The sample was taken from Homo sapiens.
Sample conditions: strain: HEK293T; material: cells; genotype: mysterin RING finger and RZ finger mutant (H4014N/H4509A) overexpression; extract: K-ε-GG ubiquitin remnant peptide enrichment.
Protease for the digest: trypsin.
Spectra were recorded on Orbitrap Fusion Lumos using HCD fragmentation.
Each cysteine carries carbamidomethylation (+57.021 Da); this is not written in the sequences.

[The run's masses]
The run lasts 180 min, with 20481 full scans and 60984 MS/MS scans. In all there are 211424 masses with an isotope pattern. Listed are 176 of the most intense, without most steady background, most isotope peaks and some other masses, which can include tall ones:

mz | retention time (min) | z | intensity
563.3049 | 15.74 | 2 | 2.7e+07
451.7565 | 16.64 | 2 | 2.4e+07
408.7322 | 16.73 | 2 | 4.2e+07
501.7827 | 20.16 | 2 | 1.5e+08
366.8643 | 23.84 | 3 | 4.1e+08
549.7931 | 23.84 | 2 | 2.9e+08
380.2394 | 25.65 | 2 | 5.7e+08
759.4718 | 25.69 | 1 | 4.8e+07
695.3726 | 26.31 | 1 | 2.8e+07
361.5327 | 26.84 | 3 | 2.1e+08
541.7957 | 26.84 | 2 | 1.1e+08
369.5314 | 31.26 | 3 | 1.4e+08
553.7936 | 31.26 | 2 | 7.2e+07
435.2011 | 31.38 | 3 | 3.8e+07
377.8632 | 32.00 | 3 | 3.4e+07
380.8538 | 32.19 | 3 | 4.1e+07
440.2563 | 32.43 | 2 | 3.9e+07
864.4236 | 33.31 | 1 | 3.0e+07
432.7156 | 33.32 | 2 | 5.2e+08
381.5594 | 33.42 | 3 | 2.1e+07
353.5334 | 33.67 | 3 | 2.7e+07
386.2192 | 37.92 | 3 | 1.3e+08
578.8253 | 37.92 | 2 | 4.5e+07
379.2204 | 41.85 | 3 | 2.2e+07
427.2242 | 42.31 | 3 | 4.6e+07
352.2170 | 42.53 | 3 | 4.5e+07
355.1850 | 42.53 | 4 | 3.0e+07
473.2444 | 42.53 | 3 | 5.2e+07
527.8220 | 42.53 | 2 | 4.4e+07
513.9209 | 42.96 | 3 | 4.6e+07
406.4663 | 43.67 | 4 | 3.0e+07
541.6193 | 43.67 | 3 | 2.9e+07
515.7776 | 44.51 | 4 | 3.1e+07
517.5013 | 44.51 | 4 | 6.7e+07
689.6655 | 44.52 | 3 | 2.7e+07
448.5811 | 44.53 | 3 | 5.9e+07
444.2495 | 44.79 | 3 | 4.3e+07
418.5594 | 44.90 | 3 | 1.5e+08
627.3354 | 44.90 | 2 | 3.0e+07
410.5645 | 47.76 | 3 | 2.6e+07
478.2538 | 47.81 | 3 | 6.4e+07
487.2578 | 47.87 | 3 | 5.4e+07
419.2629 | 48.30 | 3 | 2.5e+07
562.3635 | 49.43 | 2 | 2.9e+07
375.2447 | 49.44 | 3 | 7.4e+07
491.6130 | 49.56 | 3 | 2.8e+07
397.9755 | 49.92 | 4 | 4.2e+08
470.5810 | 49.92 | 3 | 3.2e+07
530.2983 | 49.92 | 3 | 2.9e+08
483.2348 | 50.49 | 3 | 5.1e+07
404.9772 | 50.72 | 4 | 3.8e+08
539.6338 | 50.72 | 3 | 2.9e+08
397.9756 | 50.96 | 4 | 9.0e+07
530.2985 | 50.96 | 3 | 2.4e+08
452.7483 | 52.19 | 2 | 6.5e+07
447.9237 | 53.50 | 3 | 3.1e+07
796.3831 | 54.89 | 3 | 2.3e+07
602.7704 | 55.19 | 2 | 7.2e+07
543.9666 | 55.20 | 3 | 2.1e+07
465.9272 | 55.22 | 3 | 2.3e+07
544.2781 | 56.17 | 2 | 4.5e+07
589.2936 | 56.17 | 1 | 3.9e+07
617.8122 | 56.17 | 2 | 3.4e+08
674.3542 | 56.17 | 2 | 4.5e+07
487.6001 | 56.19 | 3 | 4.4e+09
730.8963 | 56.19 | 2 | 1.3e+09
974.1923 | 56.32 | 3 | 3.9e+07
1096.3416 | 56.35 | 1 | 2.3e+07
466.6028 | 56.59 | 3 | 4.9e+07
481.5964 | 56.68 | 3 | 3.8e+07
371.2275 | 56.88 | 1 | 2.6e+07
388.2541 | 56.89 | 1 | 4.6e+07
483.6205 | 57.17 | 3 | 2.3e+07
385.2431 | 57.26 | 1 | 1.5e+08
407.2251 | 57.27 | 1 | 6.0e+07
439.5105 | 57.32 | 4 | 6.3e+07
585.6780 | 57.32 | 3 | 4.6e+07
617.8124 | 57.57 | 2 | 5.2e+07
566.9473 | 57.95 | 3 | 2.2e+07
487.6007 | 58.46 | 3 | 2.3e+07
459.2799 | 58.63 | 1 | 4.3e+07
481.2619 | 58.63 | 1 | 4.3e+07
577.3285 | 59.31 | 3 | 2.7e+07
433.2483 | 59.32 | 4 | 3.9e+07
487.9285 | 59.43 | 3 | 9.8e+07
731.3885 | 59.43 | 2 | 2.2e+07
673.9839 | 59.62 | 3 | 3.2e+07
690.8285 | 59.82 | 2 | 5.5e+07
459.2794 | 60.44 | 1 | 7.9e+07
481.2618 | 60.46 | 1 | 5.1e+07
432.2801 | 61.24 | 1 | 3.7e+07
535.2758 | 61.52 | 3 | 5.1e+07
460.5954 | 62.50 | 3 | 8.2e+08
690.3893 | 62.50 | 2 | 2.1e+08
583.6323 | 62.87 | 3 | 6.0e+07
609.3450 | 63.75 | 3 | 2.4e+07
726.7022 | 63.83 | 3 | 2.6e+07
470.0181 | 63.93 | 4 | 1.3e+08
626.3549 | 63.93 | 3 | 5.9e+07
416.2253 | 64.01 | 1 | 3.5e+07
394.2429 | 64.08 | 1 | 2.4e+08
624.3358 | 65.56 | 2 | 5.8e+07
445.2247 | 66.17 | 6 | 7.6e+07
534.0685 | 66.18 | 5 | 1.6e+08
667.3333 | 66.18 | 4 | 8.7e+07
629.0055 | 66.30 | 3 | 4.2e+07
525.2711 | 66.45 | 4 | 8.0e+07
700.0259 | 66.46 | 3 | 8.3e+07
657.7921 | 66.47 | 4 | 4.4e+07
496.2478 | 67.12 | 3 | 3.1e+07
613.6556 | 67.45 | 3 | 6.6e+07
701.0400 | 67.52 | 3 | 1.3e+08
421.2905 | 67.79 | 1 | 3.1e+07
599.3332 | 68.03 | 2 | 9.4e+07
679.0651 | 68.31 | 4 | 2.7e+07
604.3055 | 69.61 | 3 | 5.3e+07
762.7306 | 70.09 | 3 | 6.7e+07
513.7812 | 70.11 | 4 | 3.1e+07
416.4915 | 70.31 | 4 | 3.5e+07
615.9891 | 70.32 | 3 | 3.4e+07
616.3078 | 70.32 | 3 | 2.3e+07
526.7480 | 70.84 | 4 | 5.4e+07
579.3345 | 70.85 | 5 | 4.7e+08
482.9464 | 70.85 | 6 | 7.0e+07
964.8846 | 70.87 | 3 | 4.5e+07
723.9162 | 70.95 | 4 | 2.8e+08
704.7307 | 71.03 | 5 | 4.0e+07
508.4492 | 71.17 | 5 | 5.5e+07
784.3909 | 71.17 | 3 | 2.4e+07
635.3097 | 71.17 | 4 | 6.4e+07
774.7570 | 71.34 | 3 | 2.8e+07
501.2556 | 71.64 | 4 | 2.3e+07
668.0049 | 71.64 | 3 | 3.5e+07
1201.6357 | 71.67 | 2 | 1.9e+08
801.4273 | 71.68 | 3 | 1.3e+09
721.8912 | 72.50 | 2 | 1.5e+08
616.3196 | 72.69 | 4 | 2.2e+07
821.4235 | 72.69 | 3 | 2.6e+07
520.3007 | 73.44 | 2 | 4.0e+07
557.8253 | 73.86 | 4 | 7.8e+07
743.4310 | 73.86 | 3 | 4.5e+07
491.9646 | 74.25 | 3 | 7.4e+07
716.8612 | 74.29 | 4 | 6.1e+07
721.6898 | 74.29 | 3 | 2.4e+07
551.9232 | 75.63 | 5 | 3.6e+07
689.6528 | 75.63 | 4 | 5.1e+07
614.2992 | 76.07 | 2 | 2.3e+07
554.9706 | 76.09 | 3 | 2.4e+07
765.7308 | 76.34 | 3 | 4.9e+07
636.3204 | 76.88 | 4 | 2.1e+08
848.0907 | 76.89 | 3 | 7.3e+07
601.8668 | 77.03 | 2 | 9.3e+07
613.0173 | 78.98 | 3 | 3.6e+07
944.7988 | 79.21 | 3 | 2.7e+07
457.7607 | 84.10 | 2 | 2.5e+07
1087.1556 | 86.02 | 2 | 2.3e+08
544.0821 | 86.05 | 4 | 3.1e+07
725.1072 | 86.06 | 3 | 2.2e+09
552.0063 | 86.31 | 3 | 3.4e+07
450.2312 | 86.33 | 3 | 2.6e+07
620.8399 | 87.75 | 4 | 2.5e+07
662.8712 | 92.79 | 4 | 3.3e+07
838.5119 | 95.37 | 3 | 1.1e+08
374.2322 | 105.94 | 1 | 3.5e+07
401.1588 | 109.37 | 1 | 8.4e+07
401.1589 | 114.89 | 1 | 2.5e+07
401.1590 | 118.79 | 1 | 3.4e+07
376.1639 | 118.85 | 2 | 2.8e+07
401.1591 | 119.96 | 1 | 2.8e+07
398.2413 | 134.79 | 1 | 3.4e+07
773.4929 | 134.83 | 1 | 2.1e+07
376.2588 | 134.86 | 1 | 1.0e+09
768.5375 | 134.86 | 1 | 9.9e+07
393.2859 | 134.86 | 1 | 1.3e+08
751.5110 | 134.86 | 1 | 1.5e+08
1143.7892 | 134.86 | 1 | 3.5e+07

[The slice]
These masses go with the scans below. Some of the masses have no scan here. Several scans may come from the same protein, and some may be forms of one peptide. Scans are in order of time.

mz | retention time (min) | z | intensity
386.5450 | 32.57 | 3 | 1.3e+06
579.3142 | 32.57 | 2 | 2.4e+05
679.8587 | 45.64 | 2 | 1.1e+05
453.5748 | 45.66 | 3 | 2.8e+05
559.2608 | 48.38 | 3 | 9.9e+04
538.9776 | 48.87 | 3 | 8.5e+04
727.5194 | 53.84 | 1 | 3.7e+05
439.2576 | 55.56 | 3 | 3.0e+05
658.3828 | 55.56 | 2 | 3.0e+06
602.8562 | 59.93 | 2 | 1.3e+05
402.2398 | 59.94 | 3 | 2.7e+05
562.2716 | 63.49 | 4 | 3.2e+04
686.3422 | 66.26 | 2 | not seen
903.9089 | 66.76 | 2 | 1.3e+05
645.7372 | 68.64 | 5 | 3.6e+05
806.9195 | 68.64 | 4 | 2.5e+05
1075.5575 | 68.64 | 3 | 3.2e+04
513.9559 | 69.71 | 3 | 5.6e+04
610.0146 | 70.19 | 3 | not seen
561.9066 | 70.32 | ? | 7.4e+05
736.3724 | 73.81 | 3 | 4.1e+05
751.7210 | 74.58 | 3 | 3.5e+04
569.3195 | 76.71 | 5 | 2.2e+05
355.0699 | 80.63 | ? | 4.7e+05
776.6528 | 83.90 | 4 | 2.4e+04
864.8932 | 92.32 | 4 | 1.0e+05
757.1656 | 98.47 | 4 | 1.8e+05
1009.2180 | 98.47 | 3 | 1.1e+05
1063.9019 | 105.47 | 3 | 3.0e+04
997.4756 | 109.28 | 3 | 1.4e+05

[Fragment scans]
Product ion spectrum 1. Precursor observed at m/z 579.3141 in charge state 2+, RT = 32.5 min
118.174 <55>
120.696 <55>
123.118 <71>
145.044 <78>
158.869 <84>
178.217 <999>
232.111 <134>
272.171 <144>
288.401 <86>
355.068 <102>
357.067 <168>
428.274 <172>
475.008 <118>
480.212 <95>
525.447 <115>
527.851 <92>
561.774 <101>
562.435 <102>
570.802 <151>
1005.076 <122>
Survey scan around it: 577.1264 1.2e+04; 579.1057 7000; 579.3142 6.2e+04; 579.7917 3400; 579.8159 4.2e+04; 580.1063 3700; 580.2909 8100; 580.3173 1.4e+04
Assignment: CVK(gg)LDRPR - 90%
Protein: cAMP-dependent protein kinase type I-alpha regulatory subunit (PRKAR1A, P10644) (or a close relative)
Interpreted peaks: 272.17 = y2, 428.27 = y3, 232.11 = a2, 570.80 = parent-NH3++

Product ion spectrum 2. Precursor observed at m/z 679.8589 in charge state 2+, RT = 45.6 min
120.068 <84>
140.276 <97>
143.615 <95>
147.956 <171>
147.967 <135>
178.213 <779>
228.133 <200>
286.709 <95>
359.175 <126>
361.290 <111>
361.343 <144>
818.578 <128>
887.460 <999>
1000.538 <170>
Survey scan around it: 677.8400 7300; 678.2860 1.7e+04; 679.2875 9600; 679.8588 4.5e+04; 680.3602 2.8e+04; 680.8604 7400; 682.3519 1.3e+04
Assignment: GGIMLPEK(gg)SQGK - 85%; GGIMLPEKSQGK(gg) - 5%
Protein: 10 kDa heat shock protein, mitochondrial (HSPE1, P61604)
Interpreted peaks for the first candidate: 887.46 = y7, 1000.54 = y8, 228.13 = b3, 359.18 = b4

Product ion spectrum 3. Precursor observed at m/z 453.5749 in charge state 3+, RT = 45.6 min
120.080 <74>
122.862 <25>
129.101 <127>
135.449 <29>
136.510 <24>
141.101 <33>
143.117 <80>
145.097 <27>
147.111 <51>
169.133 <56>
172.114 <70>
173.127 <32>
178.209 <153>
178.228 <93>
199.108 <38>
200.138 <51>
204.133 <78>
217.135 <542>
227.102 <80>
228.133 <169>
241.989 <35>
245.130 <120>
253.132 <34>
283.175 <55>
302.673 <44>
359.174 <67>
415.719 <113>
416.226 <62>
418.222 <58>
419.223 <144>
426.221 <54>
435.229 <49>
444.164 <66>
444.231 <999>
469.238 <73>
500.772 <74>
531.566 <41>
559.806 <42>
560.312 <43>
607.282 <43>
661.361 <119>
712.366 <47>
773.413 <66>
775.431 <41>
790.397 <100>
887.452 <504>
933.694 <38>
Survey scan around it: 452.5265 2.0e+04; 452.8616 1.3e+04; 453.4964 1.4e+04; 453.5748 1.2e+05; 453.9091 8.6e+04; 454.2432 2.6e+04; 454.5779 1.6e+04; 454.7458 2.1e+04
Same neutral mass as scan 2, in a different charge state and at about the same time. Shared peaks include scan 2's b3, b4 and y7.
Assignment: GGIMLPEK(gg)SQGK - 99%
Protein: 10 kDa heat shock protein, mitochondrial (HSPE1, P61604)
Interpreted peaks: 147.11 = y1, 204.13 = y2, 419.22 = y4, 661.36 = y5, 790.40 = y6, 887.45 = y7, 444.23 = y7++, 500.77 = y8++, 228.13 = b3, 359.17 = b4, 129.10 = y1-H2O, 435.23 = y7-H2O++, 200.14 = a3, 199.11 = internal PE-CO, 217.14 = internal IM-CO, 227.10 = internal PE, 245.13 = internal IM, 469.24 = internal PEK(gg)

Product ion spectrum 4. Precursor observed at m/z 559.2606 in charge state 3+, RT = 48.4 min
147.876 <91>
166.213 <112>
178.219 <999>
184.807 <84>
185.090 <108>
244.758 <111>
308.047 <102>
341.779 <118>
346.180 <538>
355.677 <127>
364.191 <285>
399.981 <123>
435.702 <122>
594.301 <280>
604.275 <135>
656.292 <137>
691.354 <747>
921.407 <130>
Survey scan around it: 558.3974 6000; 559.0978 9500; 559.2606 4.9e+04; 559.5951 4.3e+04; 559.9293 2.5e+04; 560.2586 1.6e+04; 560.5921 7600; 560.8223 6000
Assignment: SPK(gg)DNVDDPTGNFR - 90%
Protein: Vesicular integral-membrane protein VIP36 (LMAN2, Q12907)
Interpreted peaks: 594.30 = y5, 691.35 = y6, 346.18 = y6++, 921.41 = y8, 185.09 = b2, 656.29 = b5, 435.70 = b7++

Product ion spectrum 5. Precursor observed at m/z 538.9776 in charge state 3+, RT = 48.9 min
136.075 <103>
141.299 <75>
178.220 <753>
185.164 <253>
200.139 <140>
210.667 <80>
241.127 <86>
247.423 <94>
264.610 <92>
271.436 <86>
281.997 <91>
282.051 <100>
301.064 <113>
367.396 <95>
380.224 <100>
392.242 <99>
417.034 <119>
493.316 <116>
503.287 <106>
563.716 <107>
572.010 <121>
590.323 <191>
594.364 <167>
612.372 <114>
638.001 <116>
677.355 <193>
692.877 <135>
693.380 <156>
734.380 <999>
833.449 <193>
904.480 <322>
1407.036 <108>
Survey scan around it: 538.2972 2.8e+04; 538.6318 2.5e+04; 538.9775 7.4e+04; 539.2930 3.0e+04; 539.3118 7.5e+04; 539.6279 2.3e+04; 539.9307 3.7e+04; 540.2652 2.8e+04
Assignment: VLQATVVAVGSGSK(gg)GK - 70%; VLQATVVAVGSGSKGK(gg) - 15%
Protein: 10 kDa heat shock protein, mitochondrial (HSPE1, P61604)
Interpreted peaks for the first candidate: 590.32 = y5, 677.36 = y6, 734.38 = y7, 833.45 = y8, 904.48 = y9, 612.37 = b6, 692.88 = y14-H2O++, 693.38 = y14-NH3++, 594.36 = b6-H2O, 185.16 = a2

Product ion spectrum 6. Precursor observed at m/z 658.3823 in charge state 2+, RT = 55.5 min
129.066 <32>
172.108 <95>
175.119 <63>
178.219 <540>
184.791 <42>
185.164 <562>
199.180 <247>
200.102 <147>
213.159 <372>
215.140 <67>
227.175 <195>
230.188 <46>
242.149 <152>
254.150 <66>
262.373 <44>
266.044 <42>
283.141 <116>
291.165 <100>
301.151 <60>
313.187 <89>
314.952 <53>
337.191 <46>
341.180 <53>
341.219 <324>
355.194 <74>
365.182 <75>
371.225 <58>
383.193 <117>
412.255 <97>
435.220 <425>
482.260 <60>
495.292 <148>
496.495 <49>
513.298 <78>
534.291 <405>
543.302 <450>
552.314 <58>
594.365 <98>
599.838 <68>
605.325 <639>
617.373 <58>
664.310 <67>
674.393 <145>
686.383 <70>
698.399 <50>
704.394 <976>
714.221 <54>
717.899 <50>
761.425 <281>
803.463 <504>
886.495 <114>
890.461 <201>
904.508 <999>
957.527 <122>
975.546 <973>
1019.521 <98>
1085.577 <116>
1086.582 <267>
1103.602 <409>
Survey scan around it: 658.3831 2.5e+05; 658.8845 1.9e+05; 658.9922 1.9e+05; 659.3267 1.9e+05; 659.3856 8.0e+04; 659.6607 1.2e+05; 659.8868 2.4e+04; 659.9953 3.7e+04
Assignment: VLQATVVAVGSGSK - 99%
Protein: 10 kDa heat shock protein, mitochondrial (HSPE1, P61604)
Interpreted peaks: 291.17 = y3, 435.22 = y5, 534.29 = y6, 605.33 = y7, 704.39 = y8, 803.46 = y9, 904.51 = y10, 975.55 = y11, 1103.60 = y12, 213.16 = b2, 341.22 = b3, 412.26 = b4, 513.30 = b5, 686.38 = y8-H2O, 886.50 = y10-H2O, 957.53 = y11-H2O, 1086.58 = y12-NH3, 543.30 = y12-H2O++, 599.84 = y13-H2O++, 495.29 = b5-H2O, 594.37 = b6-H2O, 185.16 = a2, 172.11 = internal QA-CO, 200.10 = internal QA, 242.15 = internal LQ, 283.14 = internal QAT-H2O, 301.15 = internal QAT, 313.19 = internal LQA

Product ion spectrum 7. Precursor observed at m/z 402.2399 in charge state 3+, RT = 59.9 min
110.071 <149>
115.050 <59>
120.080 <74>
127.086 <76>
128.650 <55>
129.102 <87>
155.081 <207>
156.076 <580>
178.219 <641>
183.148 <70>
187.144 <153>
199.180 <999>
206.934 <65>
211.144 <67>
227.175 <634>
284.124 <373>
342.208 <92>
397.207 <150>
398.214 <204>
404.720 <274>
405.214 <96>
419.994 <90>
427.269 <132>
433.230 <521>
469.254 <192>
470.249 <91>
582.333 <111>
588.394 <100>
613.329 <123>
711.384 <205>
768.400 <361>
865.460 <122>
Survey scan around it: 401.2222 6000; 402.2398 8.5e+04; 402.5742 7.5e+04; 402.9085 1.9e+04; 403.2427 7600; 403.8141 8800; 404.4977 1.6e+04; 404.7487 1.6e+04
Assignment: LLLPGELAK(gg)H - 99%
Protein: Histone H2B type 1-D (H2BC5, P58876) (or a close relative)
Interpreted peaks: 156.08 = y1, 398.21 = y2, 469.25 = y3, 582.33 = y4, 711.38 = y5, 768.40 = y6, 865.46 = y7, 433.23 = y7++, 227.18 = b2, 199.18 = a2, 127.09 = internal PG-CO, 155.08 = internal PG, 183.15 = internal LP-CO, 211.14 = internal LP, 284.12 = internal PGE, 397.21 = internal LPGE, 427.27 = internal LAK(gg), 110.07 = immonium H

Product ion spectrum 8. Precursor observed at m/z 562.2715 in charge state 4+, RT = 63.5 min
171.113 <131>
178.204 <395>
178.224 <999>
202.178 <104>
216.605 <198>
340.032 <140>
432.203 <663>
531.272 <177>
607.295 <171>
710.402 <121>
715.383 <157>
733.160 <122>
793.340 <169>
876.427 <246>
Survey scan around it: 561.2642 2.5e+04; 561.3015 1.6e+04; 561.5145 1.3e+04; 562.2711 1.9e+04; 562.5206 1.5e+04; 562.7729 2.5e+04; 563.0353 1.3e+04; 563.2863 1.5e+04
Assignment: QHAQK(gg)MVEFLQCTVPCR - 60%
Protein: 60S ribosomal export protein NMD3 (NMD3, Q96D46), if the peptide is right
Interpreted peaks: 432.20 = y3, 216.61 = y3++, 531.27 = y4, 607.30 = b9++

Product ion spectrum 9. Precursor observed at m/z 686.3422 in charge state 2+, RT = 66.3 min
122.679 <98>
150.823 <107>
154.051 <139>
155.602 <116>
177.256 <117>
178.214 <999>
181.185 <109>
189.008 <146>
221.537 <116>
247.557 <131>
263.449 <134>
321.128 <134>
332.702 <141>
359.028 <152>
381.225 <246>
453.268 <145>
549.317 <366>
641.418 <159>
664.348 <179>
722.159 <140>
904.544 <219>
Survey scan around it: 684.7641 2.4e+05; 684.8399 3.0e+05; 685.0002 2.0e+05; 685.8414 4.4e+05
Assignment: YIMQATDVM(ox)RK - 60%
Protein: Phosphatidylinositol 3,4,5-trisphosphate-dependent Rac exchanger 2 protein (PREX2, Q70Z35), if the peptide is right
Interpreted peaks: 549.32 = y4, 664.35 = y5

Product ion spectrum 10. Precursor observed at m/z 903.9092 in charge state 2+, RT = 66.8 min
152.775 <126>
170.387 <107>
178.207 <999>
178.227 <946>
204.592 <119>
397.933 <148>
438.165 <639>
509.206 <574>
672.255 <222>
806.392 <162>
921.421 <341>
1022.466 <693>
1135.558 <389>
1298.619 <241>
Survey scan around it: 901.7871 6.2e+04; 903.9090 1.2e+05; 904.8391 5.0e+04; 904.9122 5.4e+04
Assignment: (pyro)-QYYAYLTDTQCK(gg)R - 99%
Protein: Phosphatidylserine synthase 1 (PTDSS1, P48651)
Interpreted peaks: 806.39 = y5, 921.42 = y6, 1022.47 = y7, 1135.56 = y8, 1298.62 = y9, 438.17 = b3, 509.21 = b4, 672.26 = b5

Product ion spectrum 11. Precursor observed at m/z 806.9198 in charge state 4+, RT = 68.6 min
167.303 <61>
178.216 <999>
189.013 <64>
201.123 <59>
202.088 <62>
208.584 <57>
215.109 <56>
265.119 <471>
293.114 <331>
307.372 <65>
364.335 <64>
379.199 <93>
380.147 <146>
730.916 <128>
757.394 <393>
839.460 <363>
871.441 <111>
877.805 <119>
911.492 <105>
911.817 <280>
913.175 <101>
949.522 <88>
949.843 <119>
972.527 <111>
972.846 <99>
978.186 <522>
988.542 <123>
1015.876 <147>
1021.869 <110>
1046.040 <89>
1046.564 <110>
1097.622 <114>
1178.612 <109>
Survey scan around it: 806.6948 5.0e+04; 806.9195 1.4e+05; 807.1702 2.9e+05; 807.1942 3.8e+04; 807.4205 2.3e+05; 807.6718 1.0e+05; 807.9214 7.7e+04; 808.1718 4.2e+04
Assignment: YESLTDPSKLDSGK(gg)ELHINLIPNKQDR - 90%
Protein: Heat shock protein HSP 90-alpha (HSP90AA1, P07900)
Interpreted peaks: 757.39 = y6, 379.20 = y6++, 1097.62 = y9, 730.92 = y12++, 988.54 = y16++, 1046.04 = y17++, 839.46 = y21+++, 877.81 = y22+++, 911.49 = y23+++, 978.19 = y25+++, 293.11 = b2, 380.15 = b3, 265.12 = a2, 201.12 = internal SL

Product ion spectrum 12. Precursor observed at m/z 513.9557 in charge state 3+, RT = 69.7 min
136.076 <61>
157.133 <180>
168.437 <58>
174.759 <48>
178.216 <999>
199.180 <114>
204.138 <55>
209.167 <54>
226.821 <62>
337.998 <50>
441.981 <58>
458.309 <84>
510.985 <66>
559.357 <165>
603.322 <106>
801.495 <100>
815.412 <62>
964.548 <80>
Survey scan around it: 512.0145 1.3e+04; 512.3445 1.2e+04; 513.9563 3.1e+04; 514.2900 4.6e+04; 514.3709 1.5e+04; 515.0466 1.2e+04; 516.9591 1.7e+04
Assignment: AILDYYK(gg)TGIIR - 90%
Protein: BTB/POZ domain-containing protein 10 (BTBD10, Q9BSF8)
Interpreted peaks: 458.31 = y4, 559.36 = y5, 801.50 = y6, 964.55 = y7, 157.13 = a2, 136.08 = immonium Y

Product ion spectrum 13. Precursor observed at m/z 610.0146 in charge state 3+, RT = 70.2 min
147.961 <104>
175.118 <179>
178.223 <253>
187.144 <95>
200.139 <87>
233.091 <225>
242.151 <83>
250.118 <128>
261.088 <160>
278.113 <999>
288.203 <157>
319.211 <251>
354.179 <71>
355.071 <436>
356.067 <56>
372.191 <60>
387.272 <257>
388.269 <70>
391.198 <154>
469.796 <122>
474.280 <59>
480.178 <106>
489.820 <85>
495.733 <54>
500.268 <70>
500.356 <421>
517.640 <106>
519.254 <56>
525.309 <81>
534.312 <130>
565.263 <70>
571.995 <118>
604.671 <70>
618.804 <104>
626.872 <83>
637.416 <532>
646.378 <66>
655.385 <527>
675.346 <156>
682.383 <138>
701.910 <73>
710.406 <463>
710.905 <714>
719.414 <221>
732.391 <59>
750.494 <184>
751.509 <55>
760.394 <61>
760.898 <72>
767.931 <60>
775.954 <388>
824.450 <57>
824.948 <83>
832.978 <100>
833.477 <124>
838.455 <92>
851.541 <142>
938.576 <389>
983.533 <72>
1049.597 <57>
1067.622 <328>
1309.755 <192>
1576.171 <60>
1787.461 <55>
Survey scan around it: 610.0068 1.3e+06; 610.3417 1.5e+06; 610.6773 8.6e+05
Assignment: no reliable match

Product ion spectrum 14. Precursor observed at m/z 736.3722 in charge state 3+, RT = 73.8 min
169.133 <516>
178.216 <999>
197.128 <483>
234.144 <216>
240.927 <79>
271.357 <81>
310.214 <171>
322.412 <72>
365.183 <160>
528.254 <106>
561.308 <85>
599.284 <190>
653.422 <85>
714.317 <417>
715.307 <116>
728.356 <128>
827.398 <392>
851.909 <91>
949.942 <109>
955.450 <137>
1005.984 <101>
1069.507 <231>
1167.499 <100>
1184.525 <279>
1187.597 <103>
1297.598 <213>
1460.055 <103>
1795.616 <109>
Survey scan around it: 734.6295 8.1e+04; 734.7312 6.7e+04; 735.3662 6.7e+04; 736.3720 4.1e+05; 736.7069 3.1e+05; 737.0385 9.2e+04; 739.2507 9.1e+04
Assignment: PVLTK(gg)EQLDNQLDAYMSK - 99%
Protein: Chromatin target of PRMT1 protein (CHTOP, Q9Y3Y2)
Interpreted peaks: 234.14 = y2, 365.18 = y3, 528.25 = y4, 599.28 = y5, 714.32 = y6, 827.40 = y7, 955.45 = y8, 1069.51 = y9, 1184.53 = y10, 1297.60 = y11, 1005.98 = y16++, 197.13 = b2, 310.21 = b3, 1167.50 = y10-NH3, 169.13 = a2

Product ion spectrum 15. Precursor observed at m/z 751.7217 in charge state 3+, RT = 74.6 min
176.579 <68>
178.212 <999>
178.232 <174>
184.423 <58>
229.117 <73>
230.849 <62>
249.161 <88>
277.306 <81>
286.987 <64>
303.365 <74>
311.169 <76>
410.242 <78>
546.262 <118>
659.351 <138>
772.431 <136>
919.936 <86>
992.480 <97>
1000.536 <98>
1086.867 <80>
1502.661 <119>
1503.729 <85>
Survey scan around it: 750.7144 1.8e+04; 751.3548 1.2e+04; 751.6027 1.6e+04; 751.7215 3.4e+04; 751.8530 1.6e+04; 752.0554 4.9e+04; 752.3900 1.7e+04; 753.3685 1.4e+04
Assignment: YLQSEK(gg)GYAVEVLLEQNR - 60%
Protein: Constitutive coactivator of peroxisome proliferator-activated receptor gamma (FAM120B, Q96EK7), if the peptide is right
Interpreted peaks: 546.26 = y4, 659.35 = y5, 772.43 = y6, 1000.54 = y8, 249.16 = a2

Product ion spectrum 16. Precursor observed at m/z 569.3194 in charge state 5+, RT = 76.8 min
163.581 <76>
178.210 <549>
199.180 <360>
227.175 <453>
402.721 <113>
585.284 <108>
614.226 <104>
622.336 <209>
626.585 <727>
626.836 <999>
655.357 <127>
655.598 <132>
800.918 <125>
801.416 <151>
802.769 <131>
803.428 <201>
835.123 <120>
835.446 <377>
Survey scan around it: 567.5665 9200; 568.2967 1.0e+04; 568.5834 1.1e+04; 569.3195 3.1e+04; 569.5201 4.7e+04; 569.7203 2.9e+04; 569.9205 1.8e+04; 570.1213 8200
Assignment: LLLPGELAKHAVSEGTK(gg)AVTKYTSSK - 40%; LLLPGELAKHAVSEGTKAVTK(gg)YTSSK - 15%
Protein: Histone H2B type 1-D (H2BC5, P58876) (or a close relative), if the peptide is right
Interpreted peaks for the first candidate: 585.28 = y5, 800.92 = y14++, 802.77 = y22+++, 835.12 = y23+++, 227.18 = b2, 655.36 = y11-H2O++, 199.18 = a2, 801.42 = y14++ M+1

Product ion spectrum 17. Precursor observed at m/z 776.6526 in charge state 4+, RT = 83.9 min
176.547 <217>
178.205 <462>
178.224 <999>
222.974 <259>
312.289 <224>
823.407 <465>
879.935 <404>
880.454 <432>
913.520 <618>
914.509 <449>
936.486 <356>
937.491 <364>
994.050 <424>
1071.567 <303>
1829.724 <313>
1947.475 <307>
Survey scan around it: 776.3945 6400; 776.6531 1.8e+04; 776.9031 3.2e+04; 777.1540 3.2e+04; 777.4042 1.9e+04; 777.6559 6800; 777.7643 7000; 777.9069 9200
Assignment: GVLTTEK(gg)QNFLLFDMTTHPLTNNNIK - 60%
Protein: Golgi phosphoprotein 3 (GOLPH3, Q9H4A6), if the peptide is right
Interpreted peaks: 913.52 = y8, 823.41 = y14++, 879.94 = y15++, 936.49 = y16++

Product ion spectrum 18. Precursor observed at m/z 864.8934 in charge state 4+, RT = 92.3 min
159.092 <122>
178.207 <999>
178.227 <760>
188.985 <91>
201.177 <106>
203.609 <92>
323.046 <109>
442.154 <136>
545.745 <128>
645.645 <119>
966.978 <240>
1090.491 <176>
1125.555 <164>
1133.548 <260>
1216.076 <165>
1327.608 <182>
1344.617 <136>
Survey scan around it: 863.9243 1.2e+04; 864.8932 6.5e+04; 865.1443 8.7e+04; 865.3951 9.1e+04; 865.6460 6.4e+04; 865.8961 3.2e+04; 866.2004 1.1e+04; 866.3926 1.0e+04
Assignment: NPDDITNEEYGEFYK(gg)SLTNDWEDHLAVK - 55%
Protein: Heat shock protein HSP 90-alpha (HSP90AA1, P07900), if the peptide is right
Interpreted peaks: 1327.61 = y11, 966.98 = y15++, 1133.55 = y18++, 442.15 = b4, 159.09 = immonium W

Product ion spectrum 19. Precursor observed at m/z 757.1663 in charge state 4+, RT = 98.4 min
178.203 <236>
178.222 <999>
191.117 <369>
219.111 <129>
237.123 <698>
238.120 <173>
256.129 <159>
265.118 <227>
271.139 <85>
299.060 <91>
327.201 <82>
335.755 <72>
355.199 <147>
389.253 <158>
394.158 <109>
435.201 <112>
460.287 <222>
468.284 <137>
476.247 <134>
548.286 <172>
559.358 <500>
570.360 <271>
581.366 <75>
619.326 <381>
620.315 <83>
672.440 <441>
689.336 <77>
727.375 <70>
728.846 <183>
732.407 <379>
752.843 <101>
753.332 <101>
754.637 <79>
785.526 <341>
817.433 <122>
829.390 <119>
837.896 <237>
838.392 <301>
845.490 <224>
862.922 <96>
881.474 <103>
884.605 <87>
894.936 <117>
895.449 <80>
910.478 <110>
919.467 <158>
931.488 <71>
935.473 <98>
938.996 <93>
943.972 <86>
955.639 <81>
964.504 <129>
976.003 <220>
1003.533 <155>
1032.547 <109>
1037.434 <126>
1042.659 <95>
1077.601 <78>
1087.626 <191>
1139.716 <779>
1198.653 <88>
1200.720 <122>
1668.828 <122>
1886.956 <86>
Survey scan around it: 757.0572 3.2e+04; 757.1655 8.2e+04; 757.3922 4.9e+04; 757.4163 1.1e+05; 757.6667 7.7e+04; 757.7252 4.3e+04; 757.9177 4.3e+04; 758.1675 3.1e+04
Assignment: AFSEADMERPLQELGLVPSAVLIVAK(gg)K - 90%; AFSEADMERPLQELGLVPSAVLIVAKK(gg) - 10%
Protein: UBX domain-containing protein 1 (UBXN1, Q04323)
Interpreted peaks for the first candidate: 389.25 = y2, 460.29 = y3, 559.36 = y4, 672.44 = y5, 785.53 = y6, 884.61 = y7, 955.64 = y8, 1042.66 = y9, 1139.72 = y10, 570.36 = y10++, 219.11 = b2, 1037.43 = b9, 752.84 = b13++, 837.90 = b15++, 1886.96 = b17, 943.97 = b17++, 829.39 = b15-NH3++, 935.47 = b17-NH3++, 191.12 = a2, 238.12 = internal PSA-H2O, 256.13 = internal PSA, 355.20 = internal VPSA, 468.28 = internal PSAVL, 581.37 = internal PSAVLI, 838.39 = b15++ M+1

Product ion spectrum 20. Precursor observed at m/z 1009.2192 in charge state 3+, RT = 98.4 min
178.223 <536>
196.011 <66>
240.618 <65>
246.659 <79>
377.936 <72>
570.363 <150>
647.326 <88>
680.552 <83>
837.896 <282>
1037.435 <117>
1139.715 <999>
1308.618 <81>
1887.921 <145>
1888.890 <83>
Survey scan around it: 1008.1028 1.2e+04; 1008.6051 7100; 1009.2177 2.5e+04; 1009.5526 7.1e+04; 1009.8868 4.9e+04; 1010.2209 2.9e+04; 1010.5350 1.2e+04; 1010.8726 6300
Same neutral mass as scan 19, at another charge and at about the same time. Shared peaks include scan 19's b9, b15++, y10 and y10++.
Assignment: AFSEADMERPLQELGLVPSAVLIVAK(gg)K - 50%; AFSEADMERPLQELGLVPSAVLIVAKK(gg) - 5%
Protein: UBX domain-containing protein 1 (UBXN1, Q04323), if the peptide is right
Interpreted peaks for the first candidate: 1139.72 = y10, 570.36 = y10++, 1037.44 = b9, 837.90 = b15++

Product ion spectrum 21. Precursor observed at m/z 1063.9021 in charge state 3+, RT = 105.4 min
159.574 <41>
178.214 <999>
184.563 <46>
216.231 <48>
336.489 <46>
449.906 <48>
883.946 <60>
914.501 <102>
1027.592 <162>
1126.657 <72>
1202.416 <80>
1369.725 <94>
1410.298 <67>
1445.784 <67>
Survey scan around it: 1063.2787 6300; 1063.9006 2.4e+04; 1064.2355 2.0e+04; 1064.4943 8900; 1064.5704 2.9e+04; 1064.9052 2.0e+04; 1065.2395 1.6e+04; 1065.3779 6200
Assignment: EGLPVALDK(gg)HILGFDTGDAVLNEAAQILR - 60%
Protein: RNA transcription, translation and transport factor protein (RTRAF, Q9Y224), if the peptide is right
Interpreted peaks: 914.50 = y8, 1027.59 = y9, 1126.66 = y10, 1369.73 = y13, 1445.78 = y26++

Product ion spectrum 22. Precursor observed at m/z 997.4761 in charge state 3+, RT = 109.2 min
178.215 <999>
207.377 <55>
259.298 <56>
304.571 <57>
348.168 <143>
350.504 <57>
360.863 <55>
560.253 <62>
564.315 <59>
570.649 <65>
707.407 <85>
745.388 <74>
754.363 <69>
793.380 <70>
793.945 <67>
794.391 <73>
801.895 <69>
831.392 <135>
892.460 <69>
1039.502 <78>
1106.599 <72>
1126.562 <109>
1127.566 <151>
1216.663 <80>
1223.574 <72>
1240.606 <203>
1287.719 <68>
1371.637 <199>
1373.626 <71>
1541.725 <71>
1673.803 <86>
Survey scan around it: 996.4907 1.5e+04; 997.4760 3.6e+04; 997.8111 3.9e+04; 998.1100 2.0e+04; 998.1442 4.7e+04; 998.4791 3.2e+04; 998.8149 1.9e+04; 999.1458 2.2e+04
Assignment: (pyro)-QVHPDTGISSK(gg)AMGIMNSFVNDIFER - 90%
Protein: Histone H2B type 1-D (H2BC5, P58876) (or a close relative)
Interpreted peaks: 564.32 = y4, 793.38 = y6, 892.46 = y7, 1039.50 = y8, 1126.56 = y9, 1240.61 = y10, 1371.64 = y11, 1541.73 = y13, 348.17 = b3, 560.25 = b5, 831.39 = b8, 1223.57 = y10-NH3, 801.90 = b15-NH3++, 1127.57 = y9 M+1

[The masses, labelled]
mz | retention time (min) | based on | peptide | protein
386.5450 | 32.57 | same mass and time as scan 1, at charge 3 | CVK(gg)LDRPR | PRKAR1A (or a close relative)
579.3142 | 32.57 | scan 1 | CVK(gg)LDRPR | PRKAR1A (or a close relative)
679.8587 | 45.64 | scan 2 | GGIMLPEK(gg)SQGK (site uncertain) | HSPE1
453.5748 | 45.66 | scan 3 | GGIMLPEK(gg)SQGK | HSPE1
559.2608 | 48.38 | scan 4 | SPK(gg)DNVDDPTGNFR | LMAN2
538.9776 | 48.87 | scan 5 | VLQATVVAVGSGSK(gg)GK (site uncertain) | HSPE1
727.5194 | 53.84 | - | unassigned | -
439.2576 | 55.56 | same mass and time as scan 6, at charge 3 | VLQATVVAVGSGSK | HSPE1
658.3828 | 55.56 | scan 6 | VLQATVVAVGSGSK | HSPE1
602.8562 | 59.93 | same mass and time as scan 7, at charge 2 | LLLPGELAK(gg)H | H2BC5 (or a close relative)
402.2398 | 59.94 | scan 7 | LLLPGELAK(gg)H | H2BC5 (or a close relative)
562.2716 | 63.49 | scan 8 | QHAQK(gg)MVEFLQCTVPCR (uncertain) | NMD3, if the peptide is right
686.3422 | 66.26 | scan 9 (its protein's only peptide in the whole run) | YIMQATDVM(ox)RK (uncertain) | PREX2, if the peptide is right (rests on one peptide)
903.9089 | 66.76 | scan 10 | (pyro)-QYYAYLTDTQCK(gg)R | PTDSS1
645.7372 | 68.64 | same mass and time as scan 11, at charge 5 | YESLTDPSKLDSGK(gg)ELHINLIPNKQDR | HSP90AA1
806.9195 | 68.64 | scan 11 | YESLTDPSKLDSGK(gg)ELHINLIPNKQDR | HSP90AA1
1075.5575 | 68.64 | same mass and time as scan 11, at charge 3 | YESLTDPSKLDSGK(gg)ELHINLIPNKQDR | HSP90AA1
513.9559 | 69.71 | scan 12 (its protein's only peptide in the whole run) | AILDYYK(gg)TGIIR | BTBD10 (rests on one peptide)
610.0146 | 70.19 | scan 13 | unassigned | -
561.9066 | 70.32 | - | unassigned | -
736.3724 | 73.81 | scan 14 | PVLTK(gg)EQLDNQLDAYMSK | CHTOP
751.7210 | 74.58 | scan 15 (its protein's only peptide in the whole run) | YLQSEK(gg)GYAVEVLLEQNR (uncertain) | FAM120B, if the peptide is right (rests on one peptide)
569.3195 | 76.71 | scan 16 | LLLPGELAKHAVSEGTK(gg)AVTKYTSSK (only a guess) | H2BC5 (or a close relative), if the peptide is right
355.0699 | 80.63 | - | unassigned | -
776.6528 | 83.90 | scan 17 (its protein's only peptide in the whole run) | GVLTTEK(gg)QNFLLFDMTTHPLTNNNIK (uncertain) | GOLPH3, if the peptide is right (rests on one peptide)
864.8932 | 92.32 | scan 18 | NPDDITNEEYGEFYK(gg)SLTNDWEDHLAVK (uncertain) | HSP90AA1, if the peptide is right
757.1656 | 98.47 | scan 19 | AFSEADMERPLQELGLVPSAVLIVAK(gg)K (site uncertain) | UBXN1
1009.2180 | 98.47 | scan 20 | AFSEADMERPLQELGLVPSAVLIVAK(gg)K (uncertain) | UBXN1, if the peptide is right
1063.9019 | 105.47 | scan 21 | EGLPVALDK(gg)HILGFDTGDAVLNEAAQILR (uncertain) | RTRAF, if the peptide is right
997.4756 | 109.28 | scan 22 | (pyro)-QVHPDTGISSK(gg)AMGIMNSFVNDIFER | H2BC5 (or a close relative)

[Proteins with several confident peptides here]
- Scans 2, 3, 5 and 6: 3 peptides of 10 kDa heat shock protein, mitochondrial (HSPE1, P61604). These scans cover residues 29-56 of its 102 residues.
- Scans 7 and 22: 2 peptides of Histone H2B type 1-D (H2BC5, P58876). These scans cover residues 48-73 and 101-110 of its 126 residues. Each could also come from a close relative. Scan 16 may belong here too.